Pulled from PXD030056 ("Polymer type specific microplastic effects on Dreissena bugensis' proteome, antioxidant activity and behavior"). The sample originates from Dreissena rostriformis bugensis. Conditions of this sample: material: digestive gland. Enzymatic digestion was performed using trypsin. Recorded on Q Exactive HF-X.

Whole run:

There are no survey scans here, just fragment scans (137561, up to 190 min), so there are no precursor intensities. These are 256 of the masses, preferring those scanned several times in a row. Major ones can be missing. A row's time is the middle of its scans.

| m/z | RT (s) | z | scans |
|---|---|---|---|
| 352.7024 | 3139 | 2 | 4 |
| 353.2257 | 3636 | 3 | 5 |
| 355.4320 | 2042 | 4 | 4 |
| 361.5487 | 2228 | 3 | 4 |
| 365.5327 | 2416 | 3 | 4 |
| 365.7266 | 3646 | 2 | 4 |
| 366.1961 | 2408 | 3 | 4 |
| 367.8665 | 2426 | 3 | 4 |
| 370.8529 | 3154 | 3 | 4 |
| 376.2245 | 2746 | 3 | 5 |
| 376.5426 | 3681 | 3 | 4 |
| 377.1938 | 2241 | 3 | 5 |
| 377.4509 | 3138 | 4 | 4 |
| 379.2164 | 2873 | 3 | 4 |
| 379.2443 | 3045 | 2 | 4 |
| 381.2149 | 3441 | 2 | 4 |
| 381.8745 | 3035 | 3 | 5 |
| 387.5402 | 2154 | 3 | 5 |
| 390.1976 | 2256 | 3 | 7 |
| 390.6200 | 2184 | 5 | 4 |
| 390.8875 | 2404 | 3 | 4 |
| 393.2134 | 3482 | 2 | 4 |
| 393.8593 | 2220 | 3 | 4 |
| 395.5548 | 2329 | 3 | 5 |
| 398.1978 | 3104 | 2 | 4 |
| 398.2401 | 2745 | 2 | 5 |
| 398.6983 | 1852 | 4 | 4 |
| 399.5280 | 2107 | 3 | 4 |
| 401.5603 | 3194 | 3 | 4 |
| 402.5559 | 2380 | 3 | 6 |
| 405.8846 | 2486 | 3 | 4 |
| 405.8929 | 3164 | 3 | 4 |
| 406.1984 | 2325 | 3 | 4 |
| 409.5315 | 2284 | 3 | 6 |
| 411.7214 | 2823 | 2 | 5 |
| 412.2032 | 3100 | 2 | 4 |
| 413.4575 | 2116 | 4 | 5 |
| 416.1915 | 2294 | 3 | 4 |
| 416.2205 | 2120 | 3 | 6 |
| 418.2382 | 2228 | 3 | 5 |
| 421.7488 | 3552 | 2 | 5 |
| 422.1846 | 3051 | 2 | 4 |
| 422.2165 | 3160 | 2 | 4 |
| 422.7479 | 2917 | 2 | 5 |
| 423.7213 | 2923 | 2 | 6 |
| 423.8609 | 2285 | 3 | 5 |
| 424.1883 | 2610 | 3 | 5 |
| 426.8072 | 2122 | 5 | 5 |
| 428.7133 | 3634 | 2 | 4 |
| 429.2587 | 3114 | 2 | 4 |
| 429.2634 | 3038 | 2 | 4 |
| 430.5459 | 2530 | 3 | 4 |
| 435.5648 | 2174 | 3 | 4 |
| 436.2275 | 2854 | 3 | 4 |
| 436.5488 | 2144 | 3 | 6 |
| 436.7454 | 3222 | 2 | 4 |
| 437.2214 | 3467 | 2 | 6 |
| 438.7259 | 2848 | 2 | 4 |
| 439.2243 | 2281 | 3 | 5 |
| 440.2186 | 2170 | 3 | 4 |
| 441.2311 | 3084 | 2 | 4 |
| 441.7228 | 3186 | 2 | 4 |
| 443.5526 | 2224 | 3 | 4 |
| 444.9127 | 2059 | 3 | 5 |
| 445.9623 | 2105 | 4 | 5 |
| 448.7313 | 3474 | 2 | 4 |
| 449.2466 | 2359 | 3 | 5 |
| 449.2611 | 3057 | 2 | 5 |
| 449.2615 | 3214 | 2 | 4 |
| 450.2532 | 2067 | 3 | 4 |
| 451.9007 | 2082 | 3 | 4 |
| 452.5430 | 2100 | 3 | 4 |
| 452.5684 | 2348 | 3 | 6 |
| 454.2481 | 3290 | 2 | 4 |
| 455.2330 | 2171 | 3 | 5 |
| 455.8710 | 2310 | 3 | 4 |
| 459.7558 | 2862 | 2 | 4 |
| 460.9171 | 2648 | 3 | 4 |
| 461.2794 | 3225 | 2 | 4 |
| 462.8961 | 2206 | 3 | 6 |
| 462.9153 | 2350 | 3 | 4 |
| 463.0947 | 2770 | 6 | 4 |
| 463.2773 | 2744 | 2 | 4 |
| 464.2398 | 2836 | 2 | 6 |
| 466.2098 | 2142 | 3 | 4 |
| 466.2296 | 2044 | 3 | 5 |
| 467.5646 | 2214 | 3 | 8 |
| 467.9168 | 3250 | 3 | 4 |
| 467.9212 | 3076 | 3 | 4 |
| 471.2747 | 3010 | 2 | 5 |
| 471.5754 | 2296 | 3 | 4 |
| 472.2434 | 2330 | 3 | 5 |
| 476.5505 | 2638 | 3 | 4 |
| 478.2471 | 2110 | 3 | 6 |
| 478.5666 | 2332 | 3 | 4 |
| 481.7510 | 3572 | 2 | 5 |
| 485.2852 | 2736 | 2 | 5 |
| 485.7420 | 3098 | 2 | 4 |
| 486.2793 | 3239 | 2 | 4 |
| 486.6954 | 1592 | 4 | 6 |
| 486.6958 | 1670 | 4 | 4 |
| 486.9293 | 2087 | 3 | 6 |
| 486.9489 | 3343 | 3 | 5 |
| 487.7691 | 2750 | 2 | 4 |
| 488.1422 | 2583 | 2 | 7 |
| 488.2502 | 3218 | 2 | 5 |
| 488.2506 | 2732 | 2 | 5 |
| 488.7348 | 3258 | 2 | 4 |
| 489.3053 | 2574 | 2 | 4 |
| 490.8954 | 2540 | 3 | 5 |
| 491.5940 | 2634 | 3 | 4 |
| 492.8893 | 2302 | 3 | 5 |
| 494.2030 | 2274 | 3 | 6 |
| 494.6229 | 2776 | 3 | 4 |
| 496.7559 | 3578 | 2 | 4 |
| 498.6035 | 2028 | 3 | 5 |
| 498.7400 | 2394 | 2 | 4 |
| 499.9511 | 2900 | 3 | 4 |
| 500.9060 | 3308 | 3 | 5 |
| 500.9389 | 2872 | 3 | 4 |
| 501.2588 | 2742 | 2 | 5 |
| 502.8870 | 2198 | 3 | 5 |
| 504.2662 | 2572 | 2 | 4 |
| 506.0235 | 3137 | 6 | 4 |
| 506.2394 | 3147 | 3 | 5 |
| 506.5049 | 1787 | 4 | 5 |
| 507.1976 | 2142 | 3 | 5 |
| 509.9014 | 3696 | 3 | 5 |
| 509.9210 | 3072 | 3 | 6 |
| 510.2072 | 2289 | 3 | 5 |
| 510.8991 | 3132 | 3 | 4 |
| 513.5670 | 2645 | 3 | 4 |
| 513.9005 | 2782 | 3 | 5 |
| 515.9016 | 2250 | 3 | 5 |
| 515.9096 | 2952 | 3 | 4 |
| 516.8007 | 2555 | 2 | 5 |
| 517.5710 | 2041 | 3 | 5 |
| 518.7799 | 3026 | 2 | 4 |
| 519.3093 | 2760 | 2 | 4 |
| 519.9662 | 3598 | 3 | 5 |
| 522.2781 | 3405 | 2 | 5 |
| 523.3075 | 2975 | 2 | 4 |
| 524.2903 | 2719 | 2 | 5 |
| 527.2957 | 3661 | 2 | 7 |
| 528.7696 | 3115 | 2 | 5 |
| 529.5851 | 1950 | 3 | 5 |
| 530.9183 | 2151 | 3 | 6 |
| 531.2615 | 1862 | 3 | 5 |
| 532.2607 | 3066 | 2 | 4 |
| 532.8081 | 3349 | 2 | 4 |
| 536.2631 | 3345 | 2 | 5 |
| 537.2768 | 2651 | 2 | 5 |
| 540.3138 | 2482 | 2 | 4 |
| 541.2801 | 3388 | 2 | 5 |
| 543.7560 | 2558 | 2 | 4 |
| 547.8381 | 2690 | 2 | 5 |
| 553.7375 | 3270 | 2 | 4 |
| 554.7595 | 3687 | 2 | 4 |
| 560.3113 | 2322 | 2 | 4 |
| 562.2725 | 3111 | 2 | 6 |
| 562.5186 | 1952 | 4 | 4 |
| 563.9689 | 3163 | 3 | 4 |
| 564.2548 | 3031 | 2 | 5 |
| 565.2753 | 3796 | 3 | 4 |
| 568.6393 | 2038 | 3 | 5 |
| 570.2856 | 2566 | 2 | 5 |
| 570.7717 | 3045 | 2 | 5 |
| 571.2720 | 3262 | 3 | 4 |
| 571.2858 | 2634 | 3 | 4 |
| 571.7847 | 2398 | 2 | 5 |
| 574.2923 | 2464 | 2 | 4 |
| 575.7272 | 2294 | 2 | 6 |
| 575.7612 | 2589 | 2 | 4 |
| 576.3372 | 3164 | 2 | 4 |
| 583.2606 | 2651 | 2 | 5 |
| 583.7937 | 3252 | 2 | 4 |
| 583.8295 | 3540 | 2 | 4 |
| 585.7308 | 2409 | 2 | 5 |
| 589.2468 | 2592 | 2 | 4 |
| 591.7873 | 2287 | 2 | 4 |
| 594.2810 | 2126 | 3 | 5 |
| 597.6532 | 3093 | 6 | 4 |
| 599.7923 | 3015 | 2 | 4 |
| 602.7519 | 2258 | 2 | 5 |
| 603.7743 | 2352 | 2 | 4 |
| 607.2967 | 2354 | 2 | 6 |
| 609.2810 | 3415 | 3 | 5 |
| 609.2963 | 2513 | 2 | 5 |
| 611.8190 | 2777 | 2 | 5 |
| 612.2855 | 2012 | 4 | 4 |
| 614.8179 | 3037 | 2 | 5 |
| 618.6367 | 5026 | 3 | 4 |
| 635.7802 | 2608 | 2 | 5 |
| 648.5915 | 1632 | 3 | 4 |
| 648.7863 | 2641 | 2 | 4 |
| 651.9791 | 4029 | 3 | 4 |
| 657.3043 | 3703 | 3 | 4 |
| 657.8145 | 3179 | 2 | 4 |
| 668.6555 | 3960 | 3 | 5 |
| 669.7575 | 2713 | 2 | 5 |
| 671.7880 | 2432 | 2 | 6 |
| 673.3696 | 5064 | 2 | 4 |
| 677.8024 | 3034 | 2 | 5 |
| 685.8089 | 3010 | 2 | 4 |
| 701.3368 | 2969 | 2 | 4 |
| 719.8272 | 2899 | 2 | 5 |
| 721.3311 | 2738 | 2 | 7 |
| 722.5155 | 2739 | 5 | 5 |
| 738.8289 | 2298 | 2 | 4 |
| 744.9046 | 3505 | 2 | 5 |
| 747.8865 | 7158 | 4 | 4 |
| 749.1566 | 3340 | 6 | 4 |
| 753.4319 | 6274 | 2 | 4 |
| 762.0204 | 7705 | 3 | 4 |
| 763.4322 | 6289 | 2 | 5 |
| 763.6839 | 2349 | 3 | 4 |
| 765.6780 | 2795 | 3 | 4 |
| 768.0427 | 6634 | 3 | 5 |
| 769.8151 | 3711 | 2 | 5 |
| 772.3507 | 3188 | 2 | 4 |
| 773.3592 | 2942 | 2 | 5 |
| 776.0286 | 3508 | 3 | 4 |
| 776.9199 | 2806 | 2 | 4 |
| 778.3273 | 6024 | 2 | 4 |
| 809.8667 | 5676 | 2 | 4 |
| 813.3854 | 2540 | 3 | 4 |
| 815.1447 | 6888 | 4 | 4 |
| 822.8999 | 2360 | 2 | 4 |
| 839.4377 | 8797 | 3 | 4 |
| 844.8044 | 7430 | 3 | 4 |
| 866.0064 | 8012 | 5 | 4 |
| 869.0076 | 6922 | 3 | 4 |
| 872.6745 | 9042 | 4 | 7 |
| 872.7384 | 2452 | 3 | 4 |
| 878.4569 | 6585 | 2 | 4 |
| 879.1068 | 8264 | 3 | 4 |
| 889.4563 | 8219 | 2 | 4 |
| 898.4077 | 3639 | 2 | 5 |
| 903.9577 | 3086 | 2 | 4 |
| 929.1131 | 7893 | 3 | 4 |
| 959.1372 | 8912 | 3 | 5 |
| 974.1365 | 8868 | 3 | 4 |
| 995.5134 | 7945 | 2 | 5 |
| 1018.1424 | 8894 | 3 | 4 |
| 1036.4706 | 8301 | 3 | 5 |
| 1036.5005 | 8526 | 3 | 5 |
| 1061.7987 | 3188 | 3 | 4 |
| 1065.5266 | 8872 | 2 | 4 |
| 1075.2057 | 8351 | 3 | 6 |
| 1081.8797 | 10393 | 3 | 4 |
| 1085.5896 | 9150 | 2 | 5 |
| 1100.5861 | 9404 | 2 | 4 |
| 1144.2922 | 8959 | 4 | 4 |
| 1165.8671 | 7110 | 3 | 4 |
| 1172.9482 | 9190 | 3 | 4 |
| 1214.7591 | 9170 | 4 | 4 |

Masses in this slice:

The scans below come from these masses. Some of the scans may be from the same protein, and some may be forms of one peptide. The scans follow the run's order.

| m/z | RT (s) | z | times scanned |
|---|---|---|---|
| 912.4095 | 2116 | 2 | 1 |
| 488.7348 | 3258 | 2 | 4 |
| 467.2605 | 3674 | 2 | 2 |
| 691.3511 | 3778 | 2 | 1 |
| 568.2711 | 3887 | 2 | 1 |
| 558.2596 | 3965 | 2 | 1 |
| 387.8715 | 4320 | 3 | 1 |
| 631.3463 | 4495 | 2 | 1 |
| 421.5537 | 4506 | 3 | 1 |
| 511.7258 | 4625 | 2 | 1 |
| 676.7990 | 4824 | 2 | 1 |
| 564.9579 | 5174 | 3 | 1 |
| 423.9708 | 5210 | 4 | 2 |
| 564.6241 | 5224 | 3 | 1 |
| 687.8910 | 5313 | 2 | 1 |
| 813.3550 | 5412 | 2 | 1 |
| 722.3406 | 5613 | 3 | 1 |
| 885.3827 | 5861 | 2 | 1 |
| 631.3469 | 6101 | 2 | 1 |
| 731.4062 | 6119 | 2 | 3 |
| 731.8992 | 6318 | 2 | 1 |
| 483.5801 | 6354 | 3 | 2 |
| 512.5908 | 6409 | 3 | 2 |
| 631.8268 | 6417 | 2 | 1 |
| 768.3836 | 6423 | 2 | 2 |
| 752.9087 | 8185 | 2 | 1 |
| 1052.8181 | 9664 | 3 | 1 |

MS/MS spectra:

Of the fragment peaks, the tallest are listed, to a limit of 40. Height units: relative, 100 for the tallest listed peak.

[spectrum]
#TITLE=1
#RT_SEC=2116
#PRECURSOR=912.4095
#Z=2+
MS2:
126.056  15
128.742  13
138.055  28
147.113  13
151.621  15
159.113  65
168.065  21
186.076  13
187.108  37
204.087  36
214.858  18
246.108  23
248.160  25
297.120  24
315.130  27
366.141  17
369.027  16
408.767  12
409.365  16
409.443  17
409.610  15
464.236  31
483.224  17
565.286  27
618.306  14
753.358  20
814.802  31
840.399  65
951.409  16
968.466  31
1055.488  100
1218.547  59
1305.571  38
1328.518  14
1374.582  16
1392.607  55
Assigned peaks:
147.113	y1
159.113	a2
187.108	b2
246.108	SGT internal
248.160	y2
464.236	y4
565.286	y5
753.358	y7
840.399	y8
951.409	y9-NH3
968.466	y9
1055.488	y10
1218.547	y11
1305.571	y12
1374.582	y13-H2O
1392.607	y13
Top candidate: SVSGTSSYSQSSTTSETK (prob. 0.99)
From: Jacalin-type lectin domain-containing protein (DPMN_031957, A0A9D4M326, Dreissena polymorpha)

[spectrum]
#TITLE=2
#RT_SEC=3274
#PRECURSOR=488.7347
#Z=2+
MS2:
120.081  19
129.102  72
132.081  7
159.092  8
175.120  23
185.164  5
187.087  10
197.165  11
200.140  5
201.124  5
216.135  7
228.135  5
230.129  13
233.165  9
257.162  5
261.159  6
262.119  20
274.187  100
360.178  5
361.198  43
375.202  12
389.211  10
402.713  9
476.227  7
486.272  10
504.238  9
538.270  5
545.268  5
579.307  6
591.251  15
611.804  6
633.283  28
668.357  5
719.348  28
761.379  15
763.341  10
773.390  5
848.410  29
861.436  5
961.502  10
Assigned peaks:
159.092	immonium W
175.120	y1
230.129	a2
360.178	y5++
361.198	y2
476.227	y3
591.251	y4
719.348	y5
Top candidate: AWKDDWR (prob. 0.99)
From: a variant or close relative of Jacalin-type lectin domain-containing protein (DPMN_031957, A0A9D4M326, Dreissena polymorpha)
Probably co-isolated: KLFNLSKEDDVR (3+, m/z 488.60): y2 274.187, y4 504.238, y5 633.283, y6 761.379, y7 848.410, y8 961.502

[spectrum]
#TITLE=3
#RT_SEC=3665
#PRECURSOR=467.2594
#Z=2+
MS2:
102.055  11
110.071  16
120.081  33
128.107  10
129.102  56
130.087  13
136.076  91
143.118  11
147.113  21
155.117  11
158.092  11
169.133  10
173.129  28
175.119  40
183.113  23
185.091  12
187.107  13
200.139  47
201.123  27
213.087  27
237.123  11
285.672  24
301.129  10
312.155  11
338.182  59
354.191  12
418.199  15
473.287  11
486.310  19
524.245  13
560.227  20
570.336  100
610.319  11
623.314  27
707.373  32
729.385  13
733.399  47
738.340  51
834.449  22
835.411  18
Assigned peaks:
136.076	immonium Y
158.092	y1-NH3
173.129	a2
175.119	y1
183.113	b2-H2O
201.123	b2
285.672	y5++
473.287	y4
570.336	y5
733.399	y6
834.449	y7
Top candidate: VTYPNLAR (prob. 0.99)
From: Jacalin-type lectin domain-containing protein (DPMN_031957, A0A9D4M326, Dreissena polymorpha)

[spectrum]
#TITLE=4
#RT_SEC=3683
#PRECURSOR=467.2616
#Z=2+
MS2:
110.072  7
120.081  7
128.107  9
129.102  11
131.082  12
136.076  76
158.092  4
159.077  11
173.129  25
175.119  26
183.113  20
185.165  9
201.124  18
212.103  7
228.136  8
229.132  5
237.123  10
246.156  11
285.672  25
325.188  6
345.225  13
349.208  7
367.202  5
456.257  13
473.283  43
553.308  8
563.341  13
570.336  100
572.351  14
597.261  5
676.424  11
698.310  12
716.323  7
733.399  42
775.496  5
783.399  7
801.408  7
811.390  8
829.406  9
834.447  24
The same precursor as scan 3 and at about the same time. The peaks in common include that scan's b2, y1, y4, y5, y5++, y6 and y7.
Assigned peaks:
136.076	immonium Y
158.092	y1-NH3
173.129	a2
175.119	y1
183.113	b2-H2O
201.124	b2
212.103	PN internal
228.136	NL internal
229.132	y2-NH3
246.156	y2
285.672	y5++
325.188	PNL internal
367.202	y6++
456.257	y4-NH3
473.283	y4
553.308	y5-NH3
570.336	y5
733.399	y6
834.447	y7
Top candidate: VTYPNLAR (prob. 0.99)
From: Jacalin-type lectin domain-containing protein (DPMN_031957, A0A9D4M326, Dreissena polymorpha)

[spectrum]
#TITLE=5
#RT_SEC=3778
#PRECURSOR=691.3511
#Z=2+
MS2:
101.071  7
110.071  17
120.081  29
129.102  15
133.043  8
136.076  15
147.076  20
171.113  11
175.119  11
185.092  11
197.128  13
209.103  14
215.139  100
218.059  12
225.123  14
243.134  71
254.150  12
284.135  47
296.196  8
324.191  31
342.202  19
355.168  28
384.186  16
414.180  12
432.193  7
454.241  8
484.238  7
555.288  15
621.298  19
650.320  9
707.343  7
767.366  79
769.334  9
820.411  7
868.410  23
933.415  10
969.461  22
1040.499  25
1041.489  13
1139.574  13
Assigned peaks:
101.071	immonium Q
110.071	immonium H
147.076	y1
171.113	VA internal
209.103	AH internal
215.139	a2
225.123	b2-H2O
243.134	b2
284.135	y2
324.191	b3-H2O
342.202	b3
355.168	y3
384.186	y7++
454.241	y4
484.238	PDTVA internal
555.288	y5
621.298	PDTVAH internal
767.366	y7
868.410	y8
969.461	y9
1040.499	y10
1139.574	y11
Top candidate: EIVATTPDTVAHQ (prob. 0.99)
From: Jacalin-type lectin domain-containing protein (DPMN_031957, A0A9D4M326, Dreissena polymorpha)

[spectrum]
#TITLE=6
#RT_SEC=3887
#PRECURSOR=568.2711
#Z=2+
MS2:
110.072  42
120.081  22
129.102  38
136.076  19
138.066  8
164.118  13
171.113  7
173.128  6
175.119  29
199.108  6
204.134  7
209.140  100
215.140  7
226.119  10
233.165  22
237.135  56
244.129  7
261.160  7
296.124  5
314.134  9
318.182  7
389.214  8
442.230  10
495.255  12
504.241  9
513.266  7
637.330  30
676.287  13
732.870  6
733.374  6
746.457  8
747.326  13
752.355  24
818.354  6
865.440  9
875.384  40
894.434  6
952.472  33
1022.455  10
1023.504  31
Assigned peaks:
120.081	immonium F
175.119	y1
233.165	a2
261.160	b2
318.182	b3
389.214	b4
504.241	y4
676.287	y6
747.326	b8
818.354	y8
875.384	y9
1022.455	y10
Top candidate: IFGAAGDDVDR (prob. 0.99)
From: Jacalin-type lectin domain-containing protein (DPMN_031957, A0A9D4M326, Dreissena polymorpha)

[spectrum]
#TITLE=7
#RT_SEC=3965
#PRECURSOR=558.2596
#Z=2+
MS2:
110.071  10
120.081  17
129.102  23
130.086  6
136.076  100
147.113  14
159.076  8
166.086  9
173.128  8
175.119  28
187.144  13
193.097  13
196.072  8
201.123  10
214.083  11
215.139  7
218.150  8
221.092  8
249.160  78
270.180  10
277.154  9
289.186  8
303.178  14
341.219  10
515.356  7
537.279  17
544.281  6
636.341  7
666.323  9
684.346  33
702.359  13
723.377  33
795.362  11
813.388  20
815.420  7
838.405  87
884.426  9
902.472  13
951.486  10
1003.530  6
Assigned peaks:
120.081	immonium F
175.119	y1
214.083	b3-H2O
303.178	y2
537.279	y4
684.346	y5
813.388	y6
884.426	y7
Top candidate: GSSAEFSFQR (prob. 0.99)
From: Jacalin-type lectin domain-containing protein (DPMN_031957, A0A9D4M326, Dreissena polymorpha)

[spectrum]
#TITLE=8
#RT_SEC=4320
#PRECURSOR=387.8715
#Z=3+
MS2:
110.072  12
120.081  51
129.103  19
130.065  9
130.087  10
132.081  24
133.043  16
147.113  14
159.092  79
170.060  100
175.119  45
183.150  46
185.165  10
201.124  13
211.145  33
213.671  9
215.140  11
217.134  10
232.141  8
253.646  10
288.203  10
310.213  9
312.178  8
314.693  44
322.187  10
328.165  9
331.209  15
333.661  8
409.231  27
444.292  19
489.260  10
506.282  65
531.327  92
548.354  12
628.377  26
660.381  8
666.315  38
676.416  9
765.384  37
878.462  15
Assigned peaks:
110.072	immonium H
133.043	immonium C(cam)
159.092	immonium W
175.119	y1
253.646	y4++
310.213	PLV internal
312.178	y2
333.661	y5++
409.231	y3
489.260	y4-NH3
506.282	y4
666.315	y5
765.384	y6
878.462	y7
Top candidate: WPLVC(cam)PPHR (prob. 0.99)
From: Jacalin-type lectin domain-containing protein (DPMN_031957, A0A9D4M326, Dreissena polymorpha)

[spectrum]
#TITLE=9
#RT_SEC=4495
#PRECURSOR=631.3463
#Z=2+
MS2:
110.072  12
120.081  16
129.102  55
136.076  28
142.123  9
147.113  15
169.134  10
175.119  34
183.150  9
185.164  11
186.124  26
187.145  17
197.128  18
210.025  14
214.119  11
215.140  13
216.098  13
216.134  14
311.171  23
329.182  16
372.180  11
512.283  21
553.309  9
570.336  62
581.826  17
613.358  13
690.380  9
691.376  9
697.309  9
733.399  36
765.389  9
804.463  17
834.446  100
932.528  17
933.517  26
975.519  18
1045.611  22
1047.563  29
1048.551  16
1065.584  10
Against scan 4, this peptide measures about 328.17 Da heavier. The peaks in common include that scan's y1, y5, y6 and y7.
Assigned peaks:
136.076	immonium Y
175.119	y1
186.124	NV-CO internal
187.145	a2
197.128	b2-H2O
214.119	NV internal
215.140	b2
216.098	TN internal
311.171	b3-H2O
329.182	b3
553.309	y5-NH3
570.336	y5
733.399	y6
834.446	y7
933.517	y8
1047.563	y9
Top candidate: LTNVTYPNLAR (prob. 0.99)
From: Jacalin-type lectin domain-containing protein (DPMN_031957, A0A9D4M326, Dreissena polymorpha)

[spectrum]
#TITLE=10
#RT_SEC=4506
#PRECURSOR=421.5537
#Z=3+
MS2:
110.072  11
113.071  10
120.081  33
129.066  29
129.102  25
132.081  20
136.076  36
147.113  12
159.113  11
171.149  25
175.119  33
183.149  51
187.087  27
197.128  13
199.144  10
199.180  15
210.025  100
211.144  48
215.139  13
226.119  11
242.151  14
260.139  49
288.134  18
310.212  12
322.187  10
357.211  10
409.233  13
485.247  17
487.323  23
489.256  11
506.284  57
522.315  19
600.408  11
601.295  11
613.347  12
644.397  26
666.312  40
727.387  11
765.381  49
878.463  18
Compared with scan 8, the neutral mass is about 101.05 Da heavier. Shared peaks include scan 8's y1, y3, y4, y5, y6 and y7.
Assigned peaks:
110.072	immonium H
175.119	y1
260.139	a2
288.134	b2
310.212	PLV internal
409.233	y3
489.256	y4-NH3
506.284	y4
666.312	y5
765.381	y6
878.463	y7
Top candidate: TWPLVC(cam)PPHR (prob. 0.99)
From: Jacalin-type lectin domain-containing protein (DPMN_031957, A0A9D4M326, Dreissena polymorpha)

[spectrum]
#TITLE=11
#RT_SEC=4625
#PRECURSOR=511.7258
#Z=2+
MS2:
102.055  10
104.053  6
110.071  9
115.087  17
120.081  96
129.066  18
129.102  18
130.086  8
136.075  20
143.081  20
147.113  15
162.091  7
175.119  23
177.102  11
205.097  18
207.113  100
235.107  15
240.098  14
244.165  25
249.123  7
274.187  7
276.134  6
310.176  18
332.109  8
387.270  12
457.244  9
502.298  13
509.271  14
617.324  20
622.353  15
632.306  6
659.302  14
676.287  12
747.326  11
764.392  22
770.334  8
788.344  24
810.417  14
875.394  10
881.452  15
Compared with scan 6, the neutral mass is about 113.09 Da lighter. Recurring here: scan 6's y1 and y6. Moved by the same mass: scan 6's b3 to 205.097 (b2 here).
Assigned peaks:
120.081	immonium F
175.119	y1
177.102	a2
205.097	b2
276.134	b3
676.287	y6
747.326	y7
Top candidate: FGAAGDDVDR (prob. 0.80)
From: Jacalin-type lectin domain-containing protein (DPMN_031957, A0A9D4M326, Dreissena polymorpha), if the peptide is right

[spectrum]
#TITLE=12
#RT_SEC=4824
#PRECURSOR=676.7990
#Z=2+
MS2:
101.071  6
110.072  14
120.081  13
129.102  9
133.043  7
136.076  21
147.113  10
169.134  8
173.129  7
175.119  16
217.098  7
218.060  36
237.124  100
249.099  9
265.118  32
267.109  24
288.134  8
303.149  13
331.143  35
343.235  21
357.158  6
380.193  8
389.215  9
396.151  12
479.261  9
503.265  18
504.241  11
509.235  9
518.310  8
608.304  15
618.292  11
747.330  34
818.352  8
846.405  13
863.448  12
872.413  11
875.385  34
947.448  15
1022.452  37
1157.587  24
Compared with scan 6, this peptide measures about 217.06 Da heavier. Recurring here: that scan's y1, y4, y9 and y10.
Assigned peaks:
120.081	immonium F
133.043	a1
175.119	y1
218.060	b2
303.149	a3
331.143	b3
389.215	y3
504.241	y4
747.330	y7
875.385	y9
1022.452	y10
Top candidate: C(cam)GIFGAAGDDVDR (prob. 0.99)
From: Jacalin-type lectin domain-containing protein (DPMN_031957, A0A9D4M326, Dreissena polymorpha)

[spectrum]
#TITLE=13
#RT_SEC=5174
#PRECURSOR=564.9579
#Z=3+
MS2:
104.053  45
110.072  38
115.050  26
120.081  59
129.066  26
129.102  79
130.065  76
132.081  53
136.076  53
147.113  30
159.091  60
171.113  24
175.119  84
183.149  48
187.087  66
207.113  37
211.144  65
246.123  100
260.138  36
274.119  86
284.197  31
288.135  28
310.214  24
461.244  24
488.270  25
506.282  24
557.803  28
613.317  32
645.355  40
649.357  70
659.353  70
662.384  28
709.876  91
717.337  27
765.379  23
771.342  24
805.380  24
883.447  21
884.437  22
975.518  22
Assigned peaks:
110.072	immonium H
159.091	immonium W
175.119	y1
246.123	a2
274.119	b2
310.214	PLV internal
461.244	y7++
488.270	PPHR internal
557.803	y9-NH3++
645.355	y5-NH3
659.353	y10++
662.384	y5
709.876	y11++
Top candidate: SWTWPLVC(cam)PPHRR at M+1 (prob. 0.90)
From: Jacalin-type lectin domain-containing protein (DPMN_031957, A0A9D4M326, Dreissena polymorpha)

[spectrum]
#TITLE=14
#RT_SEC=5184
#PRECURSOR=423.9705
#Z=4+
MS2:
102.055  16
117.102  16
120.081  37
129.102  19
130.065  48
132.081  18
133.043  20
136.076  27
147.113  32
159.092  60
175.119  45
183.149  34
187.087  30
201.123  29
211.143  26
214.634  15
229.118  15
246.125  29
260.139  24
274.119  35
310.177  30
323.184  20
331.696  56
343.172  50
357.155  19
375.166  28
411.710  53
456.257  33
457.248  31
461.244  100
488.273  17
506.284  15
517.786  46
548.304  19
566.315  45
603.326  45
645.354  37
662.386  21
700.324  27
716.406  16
Assigned peaks:
133.043	immonium C(cam)
159.092	immonium W
175.119	y1
183.149	PL-CO internal
211.143	PL internal
246.125	a2
274.119	b2
323.184	y5-NH3++
331.696	y5++
357.155	b3-H2O
375.166	b3
411.710	y6++
461.244	y7++
488.273	PPHR internal
517.786	y8++
548.304	y4-NH3
566.315	y9++
645.354	y5-NH3
662.386	y5
Top candidate: SWTWPLVC(cam)PPHRR at M+1 (prob. 0.99)
From: Jacalin-type lectin domain-containing protein (DPMN_031957, A0A9D4M326, Dreissena polymorpha)

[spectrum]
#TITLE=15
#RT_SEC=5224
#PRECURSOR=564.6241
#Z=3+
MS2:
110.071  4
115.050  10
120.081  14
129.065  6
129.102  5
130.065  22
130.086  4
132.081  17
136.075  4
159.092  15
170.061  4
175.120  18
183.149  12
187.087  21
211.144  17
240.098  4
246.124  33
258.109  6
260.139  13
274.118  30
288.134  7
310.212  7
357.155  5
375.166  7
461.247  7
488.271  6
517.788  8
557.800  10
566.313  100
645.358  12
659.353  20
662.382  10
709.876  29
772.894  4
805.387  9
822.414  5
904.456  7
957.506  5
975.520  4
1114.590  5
Assigned peaks:
110.071	immonium H
159.092	immonium W
175.120	y1
183.149	PL-CO internal
211.144	PL internal
246.124	a2
260.139	WT-CO internal
274.118	b2
288.134	WT internal
310.212	PLV internal
357.155	b3-H2O
375.166	b3
461.247	y7++
488.271	PPHR internal
517.788	y8++
557.800	y9-NH3++
566.313	y9++
645.358	y5-NH3
659.353	y10++
662.382	y5
709.876	y11++
805.387	y6-NH3
822.414	y6
904.456	y7-NH3
1114.590	y9-NH3
Top candidate: SWTWPLVC(cam)PPHRR (prob. 0.99)
From: Jacalin-type lectin domain-containing protein (DPMN_031957, A0A9D4M326, Dreissena polymorpha)

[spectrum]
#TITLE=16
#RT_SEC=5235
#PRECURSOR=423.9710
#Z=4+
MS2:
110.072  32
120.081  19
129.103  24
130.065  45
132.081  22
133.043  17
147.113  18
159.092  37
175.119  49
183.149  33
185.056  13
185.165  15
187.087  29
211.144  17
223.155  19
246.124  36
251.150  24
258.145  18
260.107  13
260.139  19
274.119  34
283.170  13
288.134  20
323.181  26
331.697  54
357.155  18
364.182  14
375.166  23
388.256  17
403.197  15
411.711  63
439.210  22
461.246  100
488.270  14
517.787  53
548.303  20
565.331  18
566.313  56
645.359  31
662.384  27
Assigned peaks:
110.072	immonium H
133.043	immonium C(cam)
159.092	immonium W
175.119	y1
183.149	PL-CO internal
211.144	PL internal
246.124	a2
260.107	VC(cam) internal
260.139	WT-CO internal
274.119	b2
283.170	y4++
288.134	WT internal
323.181	y5-NH3++
331.697	y5++
357.155	b3-H2O
375.166	b3
403.197	y6-NH3++
411.711	y6++
461.246	y7++
488.270	PPHR internal
517.787	y8++
548.303	y4-NH3
565.331	y4
566.313	y9++
645.359	y5-NH3
662.384	y5
Top candidate: SWTWPLVC(cam)PPHRR at M+1 (prob. 0.99)
From: Jacalin-type lectin domain-containing protein (DPMN_031957, A0A9D4M326, Dreissena polymorpha)

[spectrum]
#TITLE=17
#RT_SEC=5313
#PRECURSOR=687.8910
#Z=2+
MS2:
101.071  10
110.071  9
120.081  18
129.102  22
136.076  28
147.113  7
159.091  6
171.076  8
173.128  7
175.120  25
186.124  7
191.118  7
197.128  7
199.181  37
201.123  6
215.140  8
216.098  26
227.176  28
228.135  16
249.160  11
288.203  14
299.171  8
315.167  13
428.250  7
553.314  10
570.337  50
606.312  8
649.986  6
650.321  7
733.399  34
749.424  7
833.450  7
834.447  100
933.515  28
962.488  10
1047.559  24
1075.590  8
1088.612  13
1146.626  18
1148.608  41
Relative to scan 9, this peptide measures about 113.09 Da heavier. Shared peaks include scan 9's y1, y5, y6, y7, y8 and y9.
Assigned peaks:
136.076	immonium Y
173.128	VT-CO internal
175.120	y1
197.128	LT-H2O internal
199.181	a2
201.123	VT internal
215.140	LT internal
216.098	TN internal
227.176	b2
228.135	NL internal
299.171	NLA internal
315.167	TNV internal
428.250	LTNV internal
553.314	y5-NH3
570.337	y5
733.399	y6
834.447	y7
933.515	y8
1047.559	y9
1148.608	y10
Top candidate: ILTNVTYPNLAR (prob. 0.99)
From: Jacalin-type lectin domain-containing protein (DPMN_031957, A0A9D4M326, Dreissena polymorpha)

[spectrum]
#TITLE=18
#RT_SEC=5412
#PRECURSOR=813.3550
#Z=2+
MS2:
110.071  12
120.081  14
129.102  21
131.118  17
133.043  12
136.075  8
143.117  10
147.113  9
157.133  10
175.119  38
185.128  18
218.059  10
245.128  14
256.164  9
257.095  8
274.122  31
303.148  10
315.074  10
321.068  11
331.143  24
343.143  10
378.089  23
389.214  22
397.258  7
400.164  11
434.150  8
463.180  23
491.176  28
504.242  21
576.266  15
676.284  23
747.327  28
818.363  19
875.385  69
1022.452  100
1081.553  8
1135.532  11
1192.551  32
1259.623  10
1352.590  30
Compared with scan 12, this peptide measures about 273.11 Da heavier. The peaks in common include that scan's y1, y3, y4, y7, y9 and y10. Shifted by that mass: that scan's b2 to 491.176 (b4 here).
Assigned peaks:
120.081	immonium F
133.043	immonium C(cam)
175.119	y1
218.059	C(cam)G internal
274.122	b2
321.068	C(cam)C(cam) internal
331.143	C(cam)GI internal
378.089	C(cam)C(cam)G internal
389.214	y3
434.150	b3
463.180	a4
491.176	b4
504.242	y4
676.284	y6
747.327	y7
818.363	y8
875.385	y9
1022.452	y10
1135.532	y11
1192.551	y12
1352.590	y13
Top candidate: IC(cam)C(cam)GIFGAAGDDVDR (prob. 0.99)
From: Jacalin-type lectin domain-containing protein (DPMN_031957, A0A9D4M326, Dreissena polymorpha)

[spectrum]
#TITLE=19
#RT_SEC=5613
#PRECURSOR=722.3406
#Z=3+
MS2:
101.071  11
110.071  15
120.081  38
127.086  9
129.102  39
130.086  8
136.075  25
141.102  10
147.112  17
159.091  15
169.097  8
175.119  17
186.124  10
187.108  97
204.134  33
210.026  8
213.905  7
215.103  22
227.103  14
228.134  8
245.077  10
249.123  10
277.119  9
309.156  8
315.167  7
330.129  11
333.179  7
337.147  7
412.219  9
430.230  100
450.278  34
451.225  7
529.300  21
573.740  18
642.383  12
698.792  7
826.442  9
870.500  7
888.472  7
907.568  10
Assigned peaks:
110.071	immonium H
120.081	immonium F
129.102	y1-H2O
130.086	y1-NH3
136.075	immonium Y
147.112	y1
186.124	y2-H2O
187.108	a2
204.134	y2
215.103	b2
227.103	PE internal
245.077	DE internal
315.167	y3-H2O
330.129	b3
333.179	y3
412.219	y4-H2O
430.230	y4
529.300	y5
573.740	b10++
642.383	y6
870.500	y8-H2O
Top candidate: DVDEGKYHSDMFVLVPEGK (prob. 0.90)
From: Kelch domain containing 4 (DPMN_070621, A0A9D4BP30, Dreissena polymorpha)

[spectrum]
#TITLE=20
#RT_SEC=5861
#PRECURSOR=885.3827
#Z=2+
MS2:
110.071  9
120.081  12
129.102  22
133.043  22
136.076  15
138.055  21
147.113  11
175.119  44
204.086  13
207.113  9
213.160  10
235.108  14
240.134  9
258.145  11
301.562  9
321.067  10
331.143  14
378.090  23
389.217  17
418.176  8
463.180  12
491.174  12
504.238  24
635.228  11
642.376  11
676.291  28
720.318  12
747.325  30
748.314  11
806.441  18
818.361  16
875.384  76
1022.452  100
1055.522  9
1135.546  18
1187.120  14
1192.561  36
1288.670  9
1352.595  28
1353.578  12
Compared with scan 18, this peptide measures about 144.06 Da heavier. The peaks in common include scan 18's y6, y7, y8, y9, y10, y11, y12 and y13. Moved by the same mass: scan 18's b2 to 418.176 (b4 here), b4 to 635.228 (b6 here).
Assigned peaks:
120.081	immonium F
133.043	immonium C(cam)
175.119	y1
240.134	b3-H2O
258.145	b3
321.067	C(cam)C(cam) internal
331.143	GIC(cam) internal
378.090	C(cam)C(cam)G internal
389.217	y3
418.176	b4
491.174	GIC(cam)C(cam) internal
504.238	y4
635.228	b6
676.291	y6
720.318	a7
747.325	y7
748.314	b7
818.361	y8
875.384	y9
1022.452	y10
1135.546	y11
1192.561	y12
1352.595	y13
Top candidate: SGIC(cam)C(cam)GIFGAAGDDVDR (prob. 0.99)
From: Jacalin-type lectin domain-containing protein (DPMN_031957, A0A9D4M326, Dreissena polymorpha)

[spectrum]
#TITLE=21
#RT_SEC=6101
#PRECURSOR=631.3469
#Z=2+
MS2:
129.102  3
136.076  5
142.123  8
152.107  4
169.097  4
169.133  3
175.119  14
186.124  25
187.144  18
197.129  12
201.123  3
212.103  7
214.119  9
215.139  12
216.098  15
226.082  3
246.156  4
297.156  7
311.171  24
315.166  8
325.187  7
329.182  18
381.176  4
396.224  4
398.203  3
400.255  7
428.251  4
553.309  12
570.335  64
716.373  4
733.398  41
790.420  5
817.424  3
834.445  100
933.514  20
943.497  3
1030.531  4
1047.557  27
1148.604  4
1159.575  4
The same precursor as scan 9, but 27 min later. Shared peaks include that scan's b2, b3, y1, y5, y6, y7, y8 and y9.
Assigned peaks:
136.076	immonium Y
175.119	y1
186.124	NV-CO internal
187.144	a2
197.129	b2-H2O
201.123	VT internal
212.103	PN internal
214.119	NV internal
215.139	b2
216.098	TN internal
246.156	y2
297.156	TNV-H2O internal
311.171	b3-H2O
315.166	TNV internal
325.187	PNL internal
329.182	b3
396.224	PNLA internal
400.255	a4
428.251	b4
553.309	y5-NH3
570.335	y5
716.373	y6-NH3
733.398	y6
817.424	y7-NH3
834.445	y7
933.514	y8
1030.531	y9-NH3
1047.557	y9
1148.604	y10
Top candidate: LTNVTYPNLAR (prob. 0.99)
From: Jacalin-type lectin domain-containing protein (DPMN_031957, A0A9D4M326, Dreissena polymorpha)

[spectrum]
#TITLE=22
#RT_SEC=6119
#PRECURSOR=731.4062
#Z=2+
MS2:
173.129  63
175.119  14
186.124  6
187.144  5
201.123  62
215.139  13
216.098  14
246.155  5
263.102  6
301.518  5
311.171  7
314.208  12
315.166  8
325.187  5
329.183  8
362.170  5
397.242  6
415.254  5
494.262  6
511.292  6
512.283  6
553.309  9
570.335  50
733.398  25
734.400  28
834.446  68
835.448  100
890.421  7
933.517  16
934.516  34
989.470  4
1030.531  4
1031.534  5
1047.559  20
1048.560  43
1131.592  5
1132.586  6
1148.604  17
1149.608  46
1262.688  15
Against scan 17, this peptide measures about 87.03 Da heavier. Recurring here: scan 17's y1, y5, y6, y7, y8, y9 and y10. Moved by the same mass: that scan's b2 to 314.208 (b3 here).
Assigned peaks:
173.129	a2
175.119	y1
187.144	LT-CO internal
201.123	b2
215.139	LT internal
216.098	TN internal
246.155	y2
311.171	LTN-H2O internal
314.208	b3
315.166	TNV internal
325.187	PNL internal
329.183	LTN internal
362.170	TYP internal
397.242	b4-H2O
415.254	b4
511.292	b5-H2O
553.309	y5-NH3
570.335	y5
733.398	y6
834.446	y7
933.517	y8
1030.531	y9-NH3
1031.534	y9-NH3 13C
1047.559	y9
1148.604	y10
Top candidate: SILTNVTYPNLAR (prob. 0.99)
From: Jacalin-type lectin domain-containing protein (DPMN_031957, A0A9D4M326, Dreissena polymorpha)

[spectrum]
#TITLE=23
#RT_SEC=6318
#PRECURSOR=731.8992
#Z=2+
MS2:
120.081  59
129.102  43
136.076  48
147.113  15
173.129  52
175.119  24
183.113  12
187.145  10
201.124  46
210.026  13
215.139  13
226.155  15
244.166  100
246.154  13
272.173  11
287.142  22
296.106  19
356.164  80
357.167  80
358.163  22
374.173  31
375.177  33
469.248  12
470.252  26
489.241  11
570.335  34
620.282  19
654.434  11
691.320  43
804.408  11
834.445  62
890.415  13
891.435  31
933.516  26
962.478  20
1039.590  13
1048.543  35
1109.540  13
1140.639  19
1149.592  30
Relative to scan 22, this peptide measures about 0.99 Da heavier. Recurring here: that scan's b2, y1, y2, y5, y7 and y8. Moved by the same mass: that scan's y9 to 1048.543, y10 to 1149.592.
Assigned peaks:
136.076	immonium Y
173.129	a2
175.119	y1
183.113	b2-H2O
201.124	b2
246.154	y2
570.335	y5
834.445	y7
933.516	y8
1048.543	y9
1149.592	y10
Top candidate: SILTN(deam)VTYPNLAR (prob. 0.99)
From: Jacalin-type lectin domain-containing protein (DPMN_031957, A0A9D4M326, Dreissena polymorpha)

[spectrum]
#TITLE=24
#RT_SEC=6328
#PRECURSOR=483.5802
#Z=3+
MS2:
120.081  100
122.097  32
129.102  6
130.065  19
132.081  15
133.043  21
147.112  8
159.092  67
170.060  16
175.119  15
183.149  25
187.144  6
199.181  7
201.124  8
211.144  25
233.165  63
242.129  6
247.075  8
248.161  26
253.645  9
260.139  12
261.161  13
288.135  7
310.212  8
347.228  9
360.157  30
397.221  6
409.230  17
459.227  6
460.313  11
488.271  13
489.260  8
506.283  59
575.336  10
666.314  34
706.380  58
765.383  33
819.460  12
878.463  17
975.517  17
Against scan 10, this peptide measures about 186.08 Da heavier. The peaks in common include that scan's y1, y3, y4, y5, y6 and y7.
Assigned peaks:
133.043	immonium C(cam)
159.092	immonium W
175.119	y1
253.645	y4++
260.139	a2
288.135	b2
310.212	PLV internal
397.221	WPL internal
409.230	y3
488.271	y4-H2O
489.260	y4-NH3
506.283	y4
666.314	y5
765.383	y6
878.463	y7
975.517	y8
Top candidate: WTWPLVC(cam)PPHR (prob. 0.99)
From: Jacalin-type lectin domain-containing protein (DPMN_031957, A0A9D4M326, Dreissena polymorpha)

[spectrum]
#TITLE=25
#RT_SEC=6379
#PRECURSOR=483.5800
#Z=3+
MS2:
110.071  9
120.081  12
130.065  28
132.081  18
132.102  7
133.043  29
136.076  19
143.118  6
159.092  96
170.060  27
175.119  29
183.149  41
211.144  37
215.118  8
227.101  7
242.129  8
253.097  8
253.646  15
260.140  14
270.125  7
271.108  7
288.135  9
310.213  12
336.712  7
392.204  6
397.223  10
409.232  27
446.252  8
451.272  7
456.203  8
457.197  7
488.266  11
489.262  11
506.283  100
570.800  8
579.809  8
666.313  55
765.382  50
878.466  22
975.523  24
The same precursor as scan 24. Recurring here: scan 24's y1, y3, y4, y4++, y5, y6, y7 and y8.
Assigned peaks:
110.071	immonium H
133.043	immonium C(cam)
159.092	immonium W
175.119	y1
183.149	PL-CO internal
211.144	PL internal
253.646	y4++
260.140	a2
270.125	b2-H2O
288.135	b2
310.213	PLV internal
392.204	y3-NH3
397.223	WPL internal
409.232	y3
456.203	b3-H2O
488.266	y8++
489.262	y4-NH3
506.283	y4
666.313	y5
765.382	y6
878.466	y7
975.523	y8
Top candidate: WTWPLVC(cam)PPHR (prob. 0.99)
From: Jacalin-type lectin domain-containing protein (DPMN_031957, A0A9D4M326, Dreissena polymorpha)

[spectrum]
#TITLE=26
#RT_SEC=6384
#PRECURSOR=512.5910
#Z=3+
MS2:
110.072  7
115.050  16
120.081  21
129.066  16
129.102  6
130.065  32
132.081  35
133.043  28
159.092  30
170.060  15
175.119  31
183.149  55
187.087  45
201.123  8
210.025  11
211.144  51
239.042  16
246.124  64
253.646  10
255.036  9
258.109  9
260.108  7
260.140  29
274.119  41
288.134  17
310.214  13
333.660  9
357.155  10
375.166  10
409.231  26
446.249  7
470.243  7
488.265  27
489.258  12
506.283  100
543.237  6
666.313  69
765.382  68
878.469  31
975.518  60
Against scan 24, the neutral mass is about 87.03 Da heavier. The peaks in common include scan 24's y1, y3, y4, y4++, y5, y6, y7 and y8. Shifted by that mass: scan 24's b2 to 375.166 (b3 here).
Assigned peaks:
110.072	immonium H
133.043	immonium C(cam)
159.092	immonium W
175.119	y1
183.149	PL-CO internal
211.144	PL internal
246.124	a2
253.646	y4++
260.108	VC(cam) internal
260.140	WT-CO internal
274.119	b2
288.134	WT internal
310.214	PLV internal
333.660	y5++
357.155	b3-H2O
375.166	b3
409.231	y3
470.243	PLVC(cam) internal
488.265	y8++
489.258	y4-NH3
506.283	y4
543.237	b4-H2O
666.313	y5
765.382	y6
878.469	y7
975.518	y8
Top candidate: SWTWPLVC(cam)PPHR (prob. 0.99)
From: Jacalin-type lectin domain-containing protein (DPMN_031957, A0A9D4M326, Dreissena polymorpha)

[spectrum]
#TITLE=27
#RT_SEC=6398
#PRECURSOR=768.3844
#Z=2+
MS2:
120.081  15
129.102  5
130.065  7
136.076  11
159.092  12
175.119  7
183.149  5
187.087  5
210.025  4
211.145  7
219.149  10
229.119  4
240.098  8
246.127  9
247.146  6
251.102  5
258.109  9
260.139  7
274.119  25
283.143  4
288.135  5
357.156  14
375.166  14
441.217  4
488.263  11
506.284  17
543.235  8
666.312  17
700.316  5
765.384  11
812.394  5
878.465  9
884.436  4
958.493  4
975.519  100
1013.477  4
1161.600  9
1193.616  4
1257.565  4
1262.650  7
The same neutral mass as scan 26, in a different charge state and at about the same time. Recurring here: scan 26's b3, y1, y4, y5, y6, y7, y8 and y8++.
Assigned peaks:
159.092	immonium W
175.119	y1
183.149	PL-CO internal
211.145	PL internal
246.127	a2
260.139	WT-CO internal
274.119	b2
288.135	WT internal
357.156	b3-H2O
375.166	b3
488.263	y8++
506.284	y4
543.235	b4-H2O
666.312	y5
765.384	y6
878.465	y7
958.493	y8-NH3
975.519	y8
1161.600	y9
1262.650	y10
Top candidate: SWTWPLVC(cam)PPHR (prob. 0.99)
From: Jacalin-type lectin domain-containing protein (DPMN_031957, A0A9D4M326, Dreissena polymorpha)

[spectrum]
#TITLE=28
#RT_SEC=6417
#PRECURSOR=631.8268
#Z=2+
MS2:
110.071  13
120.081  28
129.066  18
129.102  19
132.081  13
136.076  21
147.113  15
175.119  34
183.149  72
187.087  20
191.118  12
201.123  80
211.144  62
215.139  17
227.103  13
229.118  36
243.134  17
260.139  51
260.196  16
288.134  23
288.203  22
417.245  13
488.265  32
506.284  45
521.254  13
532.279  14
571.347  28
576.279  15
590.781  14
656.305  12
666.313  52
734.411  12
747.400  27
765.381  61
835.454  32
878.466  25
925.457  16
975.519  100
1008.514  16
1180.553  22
Same neutral mass as scan 10, at another charge, but 32 min later. Recurring here: that scan's b2, y1, y4, y5, y6 and y7.
Assigned peaks:
110.071	immonium H
175.119	y1
260.139	a2
288.134	b2
488.265	y8++
506.284	y4
666.313	y5
765.381	y6
878.466	y7
975.519	y8
Top candidate: TWPLVC(cam)PPHR (prob. 0.99)
From: Jacalin-type lectin domain-containing protein (DPMN_031957, A0A9D4M326, Dreissena polymorpha)

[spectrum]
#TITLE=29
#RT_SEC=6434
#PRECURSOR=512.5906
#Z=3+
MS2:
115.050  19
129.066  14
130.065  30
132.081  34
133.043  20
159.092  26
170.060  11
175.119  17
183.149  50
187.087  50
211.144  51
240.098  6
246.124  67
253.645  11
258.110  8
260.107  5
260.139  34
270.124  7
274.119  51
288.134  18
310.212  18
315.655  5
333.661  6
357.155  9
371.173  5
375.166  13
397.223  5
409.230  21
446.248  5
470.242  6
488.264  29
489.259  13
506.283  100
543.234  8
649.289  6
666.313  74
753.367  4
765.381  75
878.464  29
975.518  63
Same precursor as scan 26. Recurring here: scan 26's y4, y4++, y5, y5++, y6, y7, y8 and y8++.
Assigned peaks:
133.043	immonium C(cam)
159.092	immonium W
175.119	y1
183.149	PL-CO internal
211.144	PL internal
246.124	a2
253.645	y4++
260.107	VC(cam) internal
260.139	WT-CO internal
270.124	WT-H2O internal
274.119	b2
288.134	WT internal
310.212	PLV internal
333.661	y5++
357.155	b3-H2O
375.166	b3
397.223	WPL internal
409.230	y3
470.242	PLVC(cam) internal
488.264	y8++
489.259	y4-NH3
506.283	y4
543.234	b4-H2O
649.289	y5-NH3
666.313	y5
753.367	b6-H2O
765.381	y6
878.464	y7
975.518	y8
Top candidate: SWTWPLVC(cam)PPHR (prob. 0.99)
From: Jacalin-type lectin domain-containing protein (DPMN_031957, A0A9D4M326, Dreissena polymorpha)

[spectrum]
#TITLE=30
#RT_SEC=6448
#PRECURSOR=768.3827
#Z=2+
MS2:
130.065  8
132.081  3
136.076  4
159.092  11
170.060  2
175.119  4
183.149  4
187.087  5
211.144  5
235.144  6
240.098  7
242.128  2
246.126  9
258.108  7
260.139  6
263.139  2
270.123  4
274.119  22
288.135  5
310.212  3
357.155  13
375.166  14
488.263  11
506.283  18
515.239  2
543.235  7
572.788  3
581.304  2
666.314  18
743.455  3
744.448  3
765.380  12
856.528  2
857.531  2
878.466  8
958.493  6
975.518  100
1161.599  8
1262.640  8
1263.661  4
The same neutral mass as scan 26, at another charge. The peaks in common include that scan's b3, y1, y4, y5, y6, y7, y8 and y8++.
Assigned peaks:
159.092	immonium W
175.119	y1
183.149	PL-CO internal
211.144	PL internal
246.126	a2
260.139	WT-CO internal
270.123	WT-H2O internal
274.119	b2
288.135	WT internal
310.212	PLV internal
357.155	b3-H2O
375.166	b3
488.263	y8++
506.283	y4
543.235	b4-H2O
572.788	y9-NH3++
581.304	y9++
666.314	y5
765.380	y6
878.466	y7
958.493	y8-NH3
975.518	y8
1161.599	y9
1262.640	y10
Top candidate: SWTWPLVC(cam)PPHR (prob. 0.99)
From: Jacalin-type lectin domain-containing protein (DPMN_031957, A0A9D4M326, Dreissena polymorpha)

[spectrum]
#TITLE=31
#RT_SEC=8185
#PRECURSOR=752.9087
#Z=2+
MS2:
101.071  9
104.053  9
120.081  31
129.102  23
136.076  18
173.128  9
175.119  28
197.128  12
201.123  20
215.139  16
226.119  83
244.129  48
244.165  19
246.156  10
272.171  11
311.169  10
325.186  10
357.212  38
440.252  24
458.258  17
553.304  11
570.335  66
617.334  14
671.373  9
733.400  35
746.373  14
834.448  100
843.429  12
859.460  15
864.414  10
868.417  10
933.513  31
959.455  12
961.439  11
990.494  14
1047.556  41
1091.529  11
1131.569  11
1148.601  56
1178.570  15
Relative to scan 22, this peptide measures about 43.00 Da heavier. Shared peaks include that scan's y1, y2, y5, y6, y7, y8, y9 and y10. Shifted by that mass: that scan's b2 to 244.129, b3 to 357.212, b4 to 458.258.
Assigned peaks:
136.076	immonium Y
173.128	VT-CO internal
175.119	y1
197.128	LT-H2O internal
201.123	VT internal
215.139	LT internal
226.119	b2-H2O
244.129	b2
246.156	y2
325.186	PNL internal
357.212	b3
440.252	b4-H2O
458.258	b4
553.304	y5-NH3
570.335	y5
671.373	b6
733.400	y6
834.448	y7
933.513	y8
1047.556	y9
1131.569	y10-NH3
1148.601	y10
Top candidate: (carb)-SILTNVTYPNLAR (prob. 0.90)
From: Jacalin-type lectin domain-containing protein (DPMN_031957, A0A9D4M326, Dreissena polymorpha)

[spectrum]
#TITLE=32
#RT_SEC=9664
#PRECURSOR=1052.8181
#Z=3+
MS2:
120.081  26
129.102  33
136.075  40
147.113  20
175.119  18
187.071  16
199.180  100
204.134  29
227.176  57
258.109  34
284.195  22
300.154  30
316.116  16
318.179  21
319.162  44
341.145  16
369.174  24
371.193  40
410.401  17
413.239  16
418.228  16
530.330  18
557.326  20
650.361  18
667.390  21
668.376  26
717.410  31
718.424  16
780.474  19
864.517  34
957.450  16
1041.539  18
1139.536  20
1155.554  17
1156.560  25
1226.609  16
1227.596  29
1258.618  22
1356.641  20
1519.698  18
Assigned peaks:
129.102	y1-H2O
136.075	immonium Y
147.113	y1
187.071	GE internal
199.180	a2
204.134	y2
227.176	b2
258.109	GEA internal
284.195	b3
300.154	LGE internal
316.116	EAD internal
319.162	y3
371.193	LGEA internal
413.239	b4
418.228	y4
668.376	y6
1041.539	y9
1139.536	y10-NH3
1156.560	y10
1227.596	y11
1356.641	y12
1519.698	y13
Top candidate: ILGEATMYADNIDTEYEADMELHLVN(deam)GK (prob. 0.75)
From: Jacalin-type lectin domain-containing protein (DPMN_031957, A0A9D4M326, Dreissena polymorpha), if the peptide is right

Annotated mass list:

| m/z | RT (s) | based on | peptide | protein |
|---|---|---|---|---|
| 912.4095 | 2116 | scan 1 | SVSGTSSYSQSSTTSETK | Jacalin-type lectin domain-containing protein (A0A9D4M326) |
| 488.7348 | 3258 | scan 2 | AWKDDWR | a variant or close relative of Jacalin-type lectin domain-containing protein (A0A9D4M326) |
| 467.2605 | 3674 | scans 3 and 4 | VTYPNLAR | Jacalin-type lectin domain-containing protein (A0A9D4M326) |
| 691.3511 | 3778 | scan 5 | EIVATTPDTVAHQ | Jacalin-type lectin domain-containing protein (A0A9D4M326) |
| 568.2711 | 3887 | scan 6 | IFGAAGDDVDR | Jacalin-type lectin domain-containing protein (A0A9D4M326) |
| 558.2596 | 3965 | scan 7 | GSSAEFSFQR | Jacalin-type lectin domain-containing protein (A0A9D4M326) |
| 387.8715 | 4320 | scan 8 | WPLVC(cam)PPHR | Jacalin-type lectin domain-containing protein (A0A9D4M326) |
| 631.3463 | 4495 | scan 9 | LTNVTYPNLAR | Jacalin-type lectin domain-containing protein (A0A9D4M326) |
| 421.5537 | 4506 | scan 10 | TWPLVC(cam)PPHR | Jacalin-type lectin domain-containing protein (A0A9D4M326) |
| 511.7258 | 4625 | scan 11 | FGAAGDDVDR (uncertain) | Jacalin-type lectin domain-containing protein (A0A9D4M326), if the peptide is right |
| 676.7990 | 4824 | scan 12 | C(cam)GIFGAAGDDVDR | Jacalin-type lectin domain-containing protein (A0A9D4M326) |
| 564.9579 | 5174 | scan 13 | SWTWPLVC(cam)PPHRR at M+1 | Jacalin-type lectin domain-containing protein (A0A9D4M326) |
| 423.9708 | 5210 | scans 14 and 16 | SWTWPLVC(cam)PPHRR at M+1 | Jacalin-type lectin domain-containing protein (A0A9D4M326) |
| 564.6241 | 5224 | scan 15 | SWTWPLVC(cam)PPHRR | Jacalin-type lectin domain-containing protein (A0A9D4M326) |
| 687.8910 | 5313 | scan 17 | ILTNVTYPNLAR | Jacalin-type lectin domain-containing protein (A0A9D4M326) |
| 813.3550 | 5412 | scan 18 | IC(cam)C(cam)GIFGAAGDDVDR | Jacalin-type lectin domain-containing protein (A0A9D4M326) |
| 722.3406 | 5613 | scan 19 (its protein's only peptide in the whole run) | DVDEGKYHSDMFVLVPEGK | Kelch domain containing 4 (A0A9D4BP30) (rests on one peptide) |
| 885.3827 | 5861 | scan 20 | SGIC(cam)C(cam)GIFGAAGDDVDR | Jacalin-type lectin domain-containing protein (A0A9D4M326) |
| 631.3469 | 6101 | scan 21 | LTNVTYPNLAR | Jacalin-type lectin domain-containing protein (A0A9D4M326) |
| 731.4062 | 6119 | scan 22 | SILTNVTYPNLAR | Jacalin-type lectin domain-containing protein (A0A9D4M326) |
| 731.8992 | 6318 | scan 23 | SILTN(deam)VTYPNLAR | Jacalin-type lectin domain-containing protein (A0A9D4M326) |
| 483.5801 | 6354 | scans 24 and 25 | WTWPLVC(cam)PPHR | Jacalin-type lectin domain-containing protein (A0A9D4M326) |
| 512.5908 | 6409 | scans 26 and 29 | SWTWPLVC(cam)PPHR | Jacalin-type lectin domain-containing protein (A0A9D4M326) |
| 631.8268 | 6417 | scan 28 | TWPLVC(cam)PPHR | Jacalin-type lectin domain-containing protein (A0A9D4M326) |
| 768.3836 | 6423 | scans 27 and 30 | SWTWPLVC(cam)PPHR | Jacalin-type lectin domain-containing protein (A0A9D4M326) |
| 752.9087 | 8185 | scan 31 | (carb)-SILTNVTYPNLAR | Jacalin-type lectin domain-containing protein (A0A9D4M326) |
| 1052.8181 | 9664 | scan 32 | ILGEATMYADNIDTEYEADMELHLVN(deam)GK (uncertain) | Jacalin-type lectin domain-containing protein (A0A9D4M326), if the peptide is right |

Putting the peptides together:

- Scans 1, 2, 3, 4, 5, 6, 7, 8, 9, 10, 12, 13, 14, 15, 16, 17, 18, 20, 21, 22, 23, 24, 25, 26, 27, 28, 29, 30 and 31: 17 peptides of Jacalin-type lectin domain-containing protein (DPMN_031957, A0A9D4M326, Dreissena polymorpha) or of its close relatives. Scans 11 and 32 may belong here too.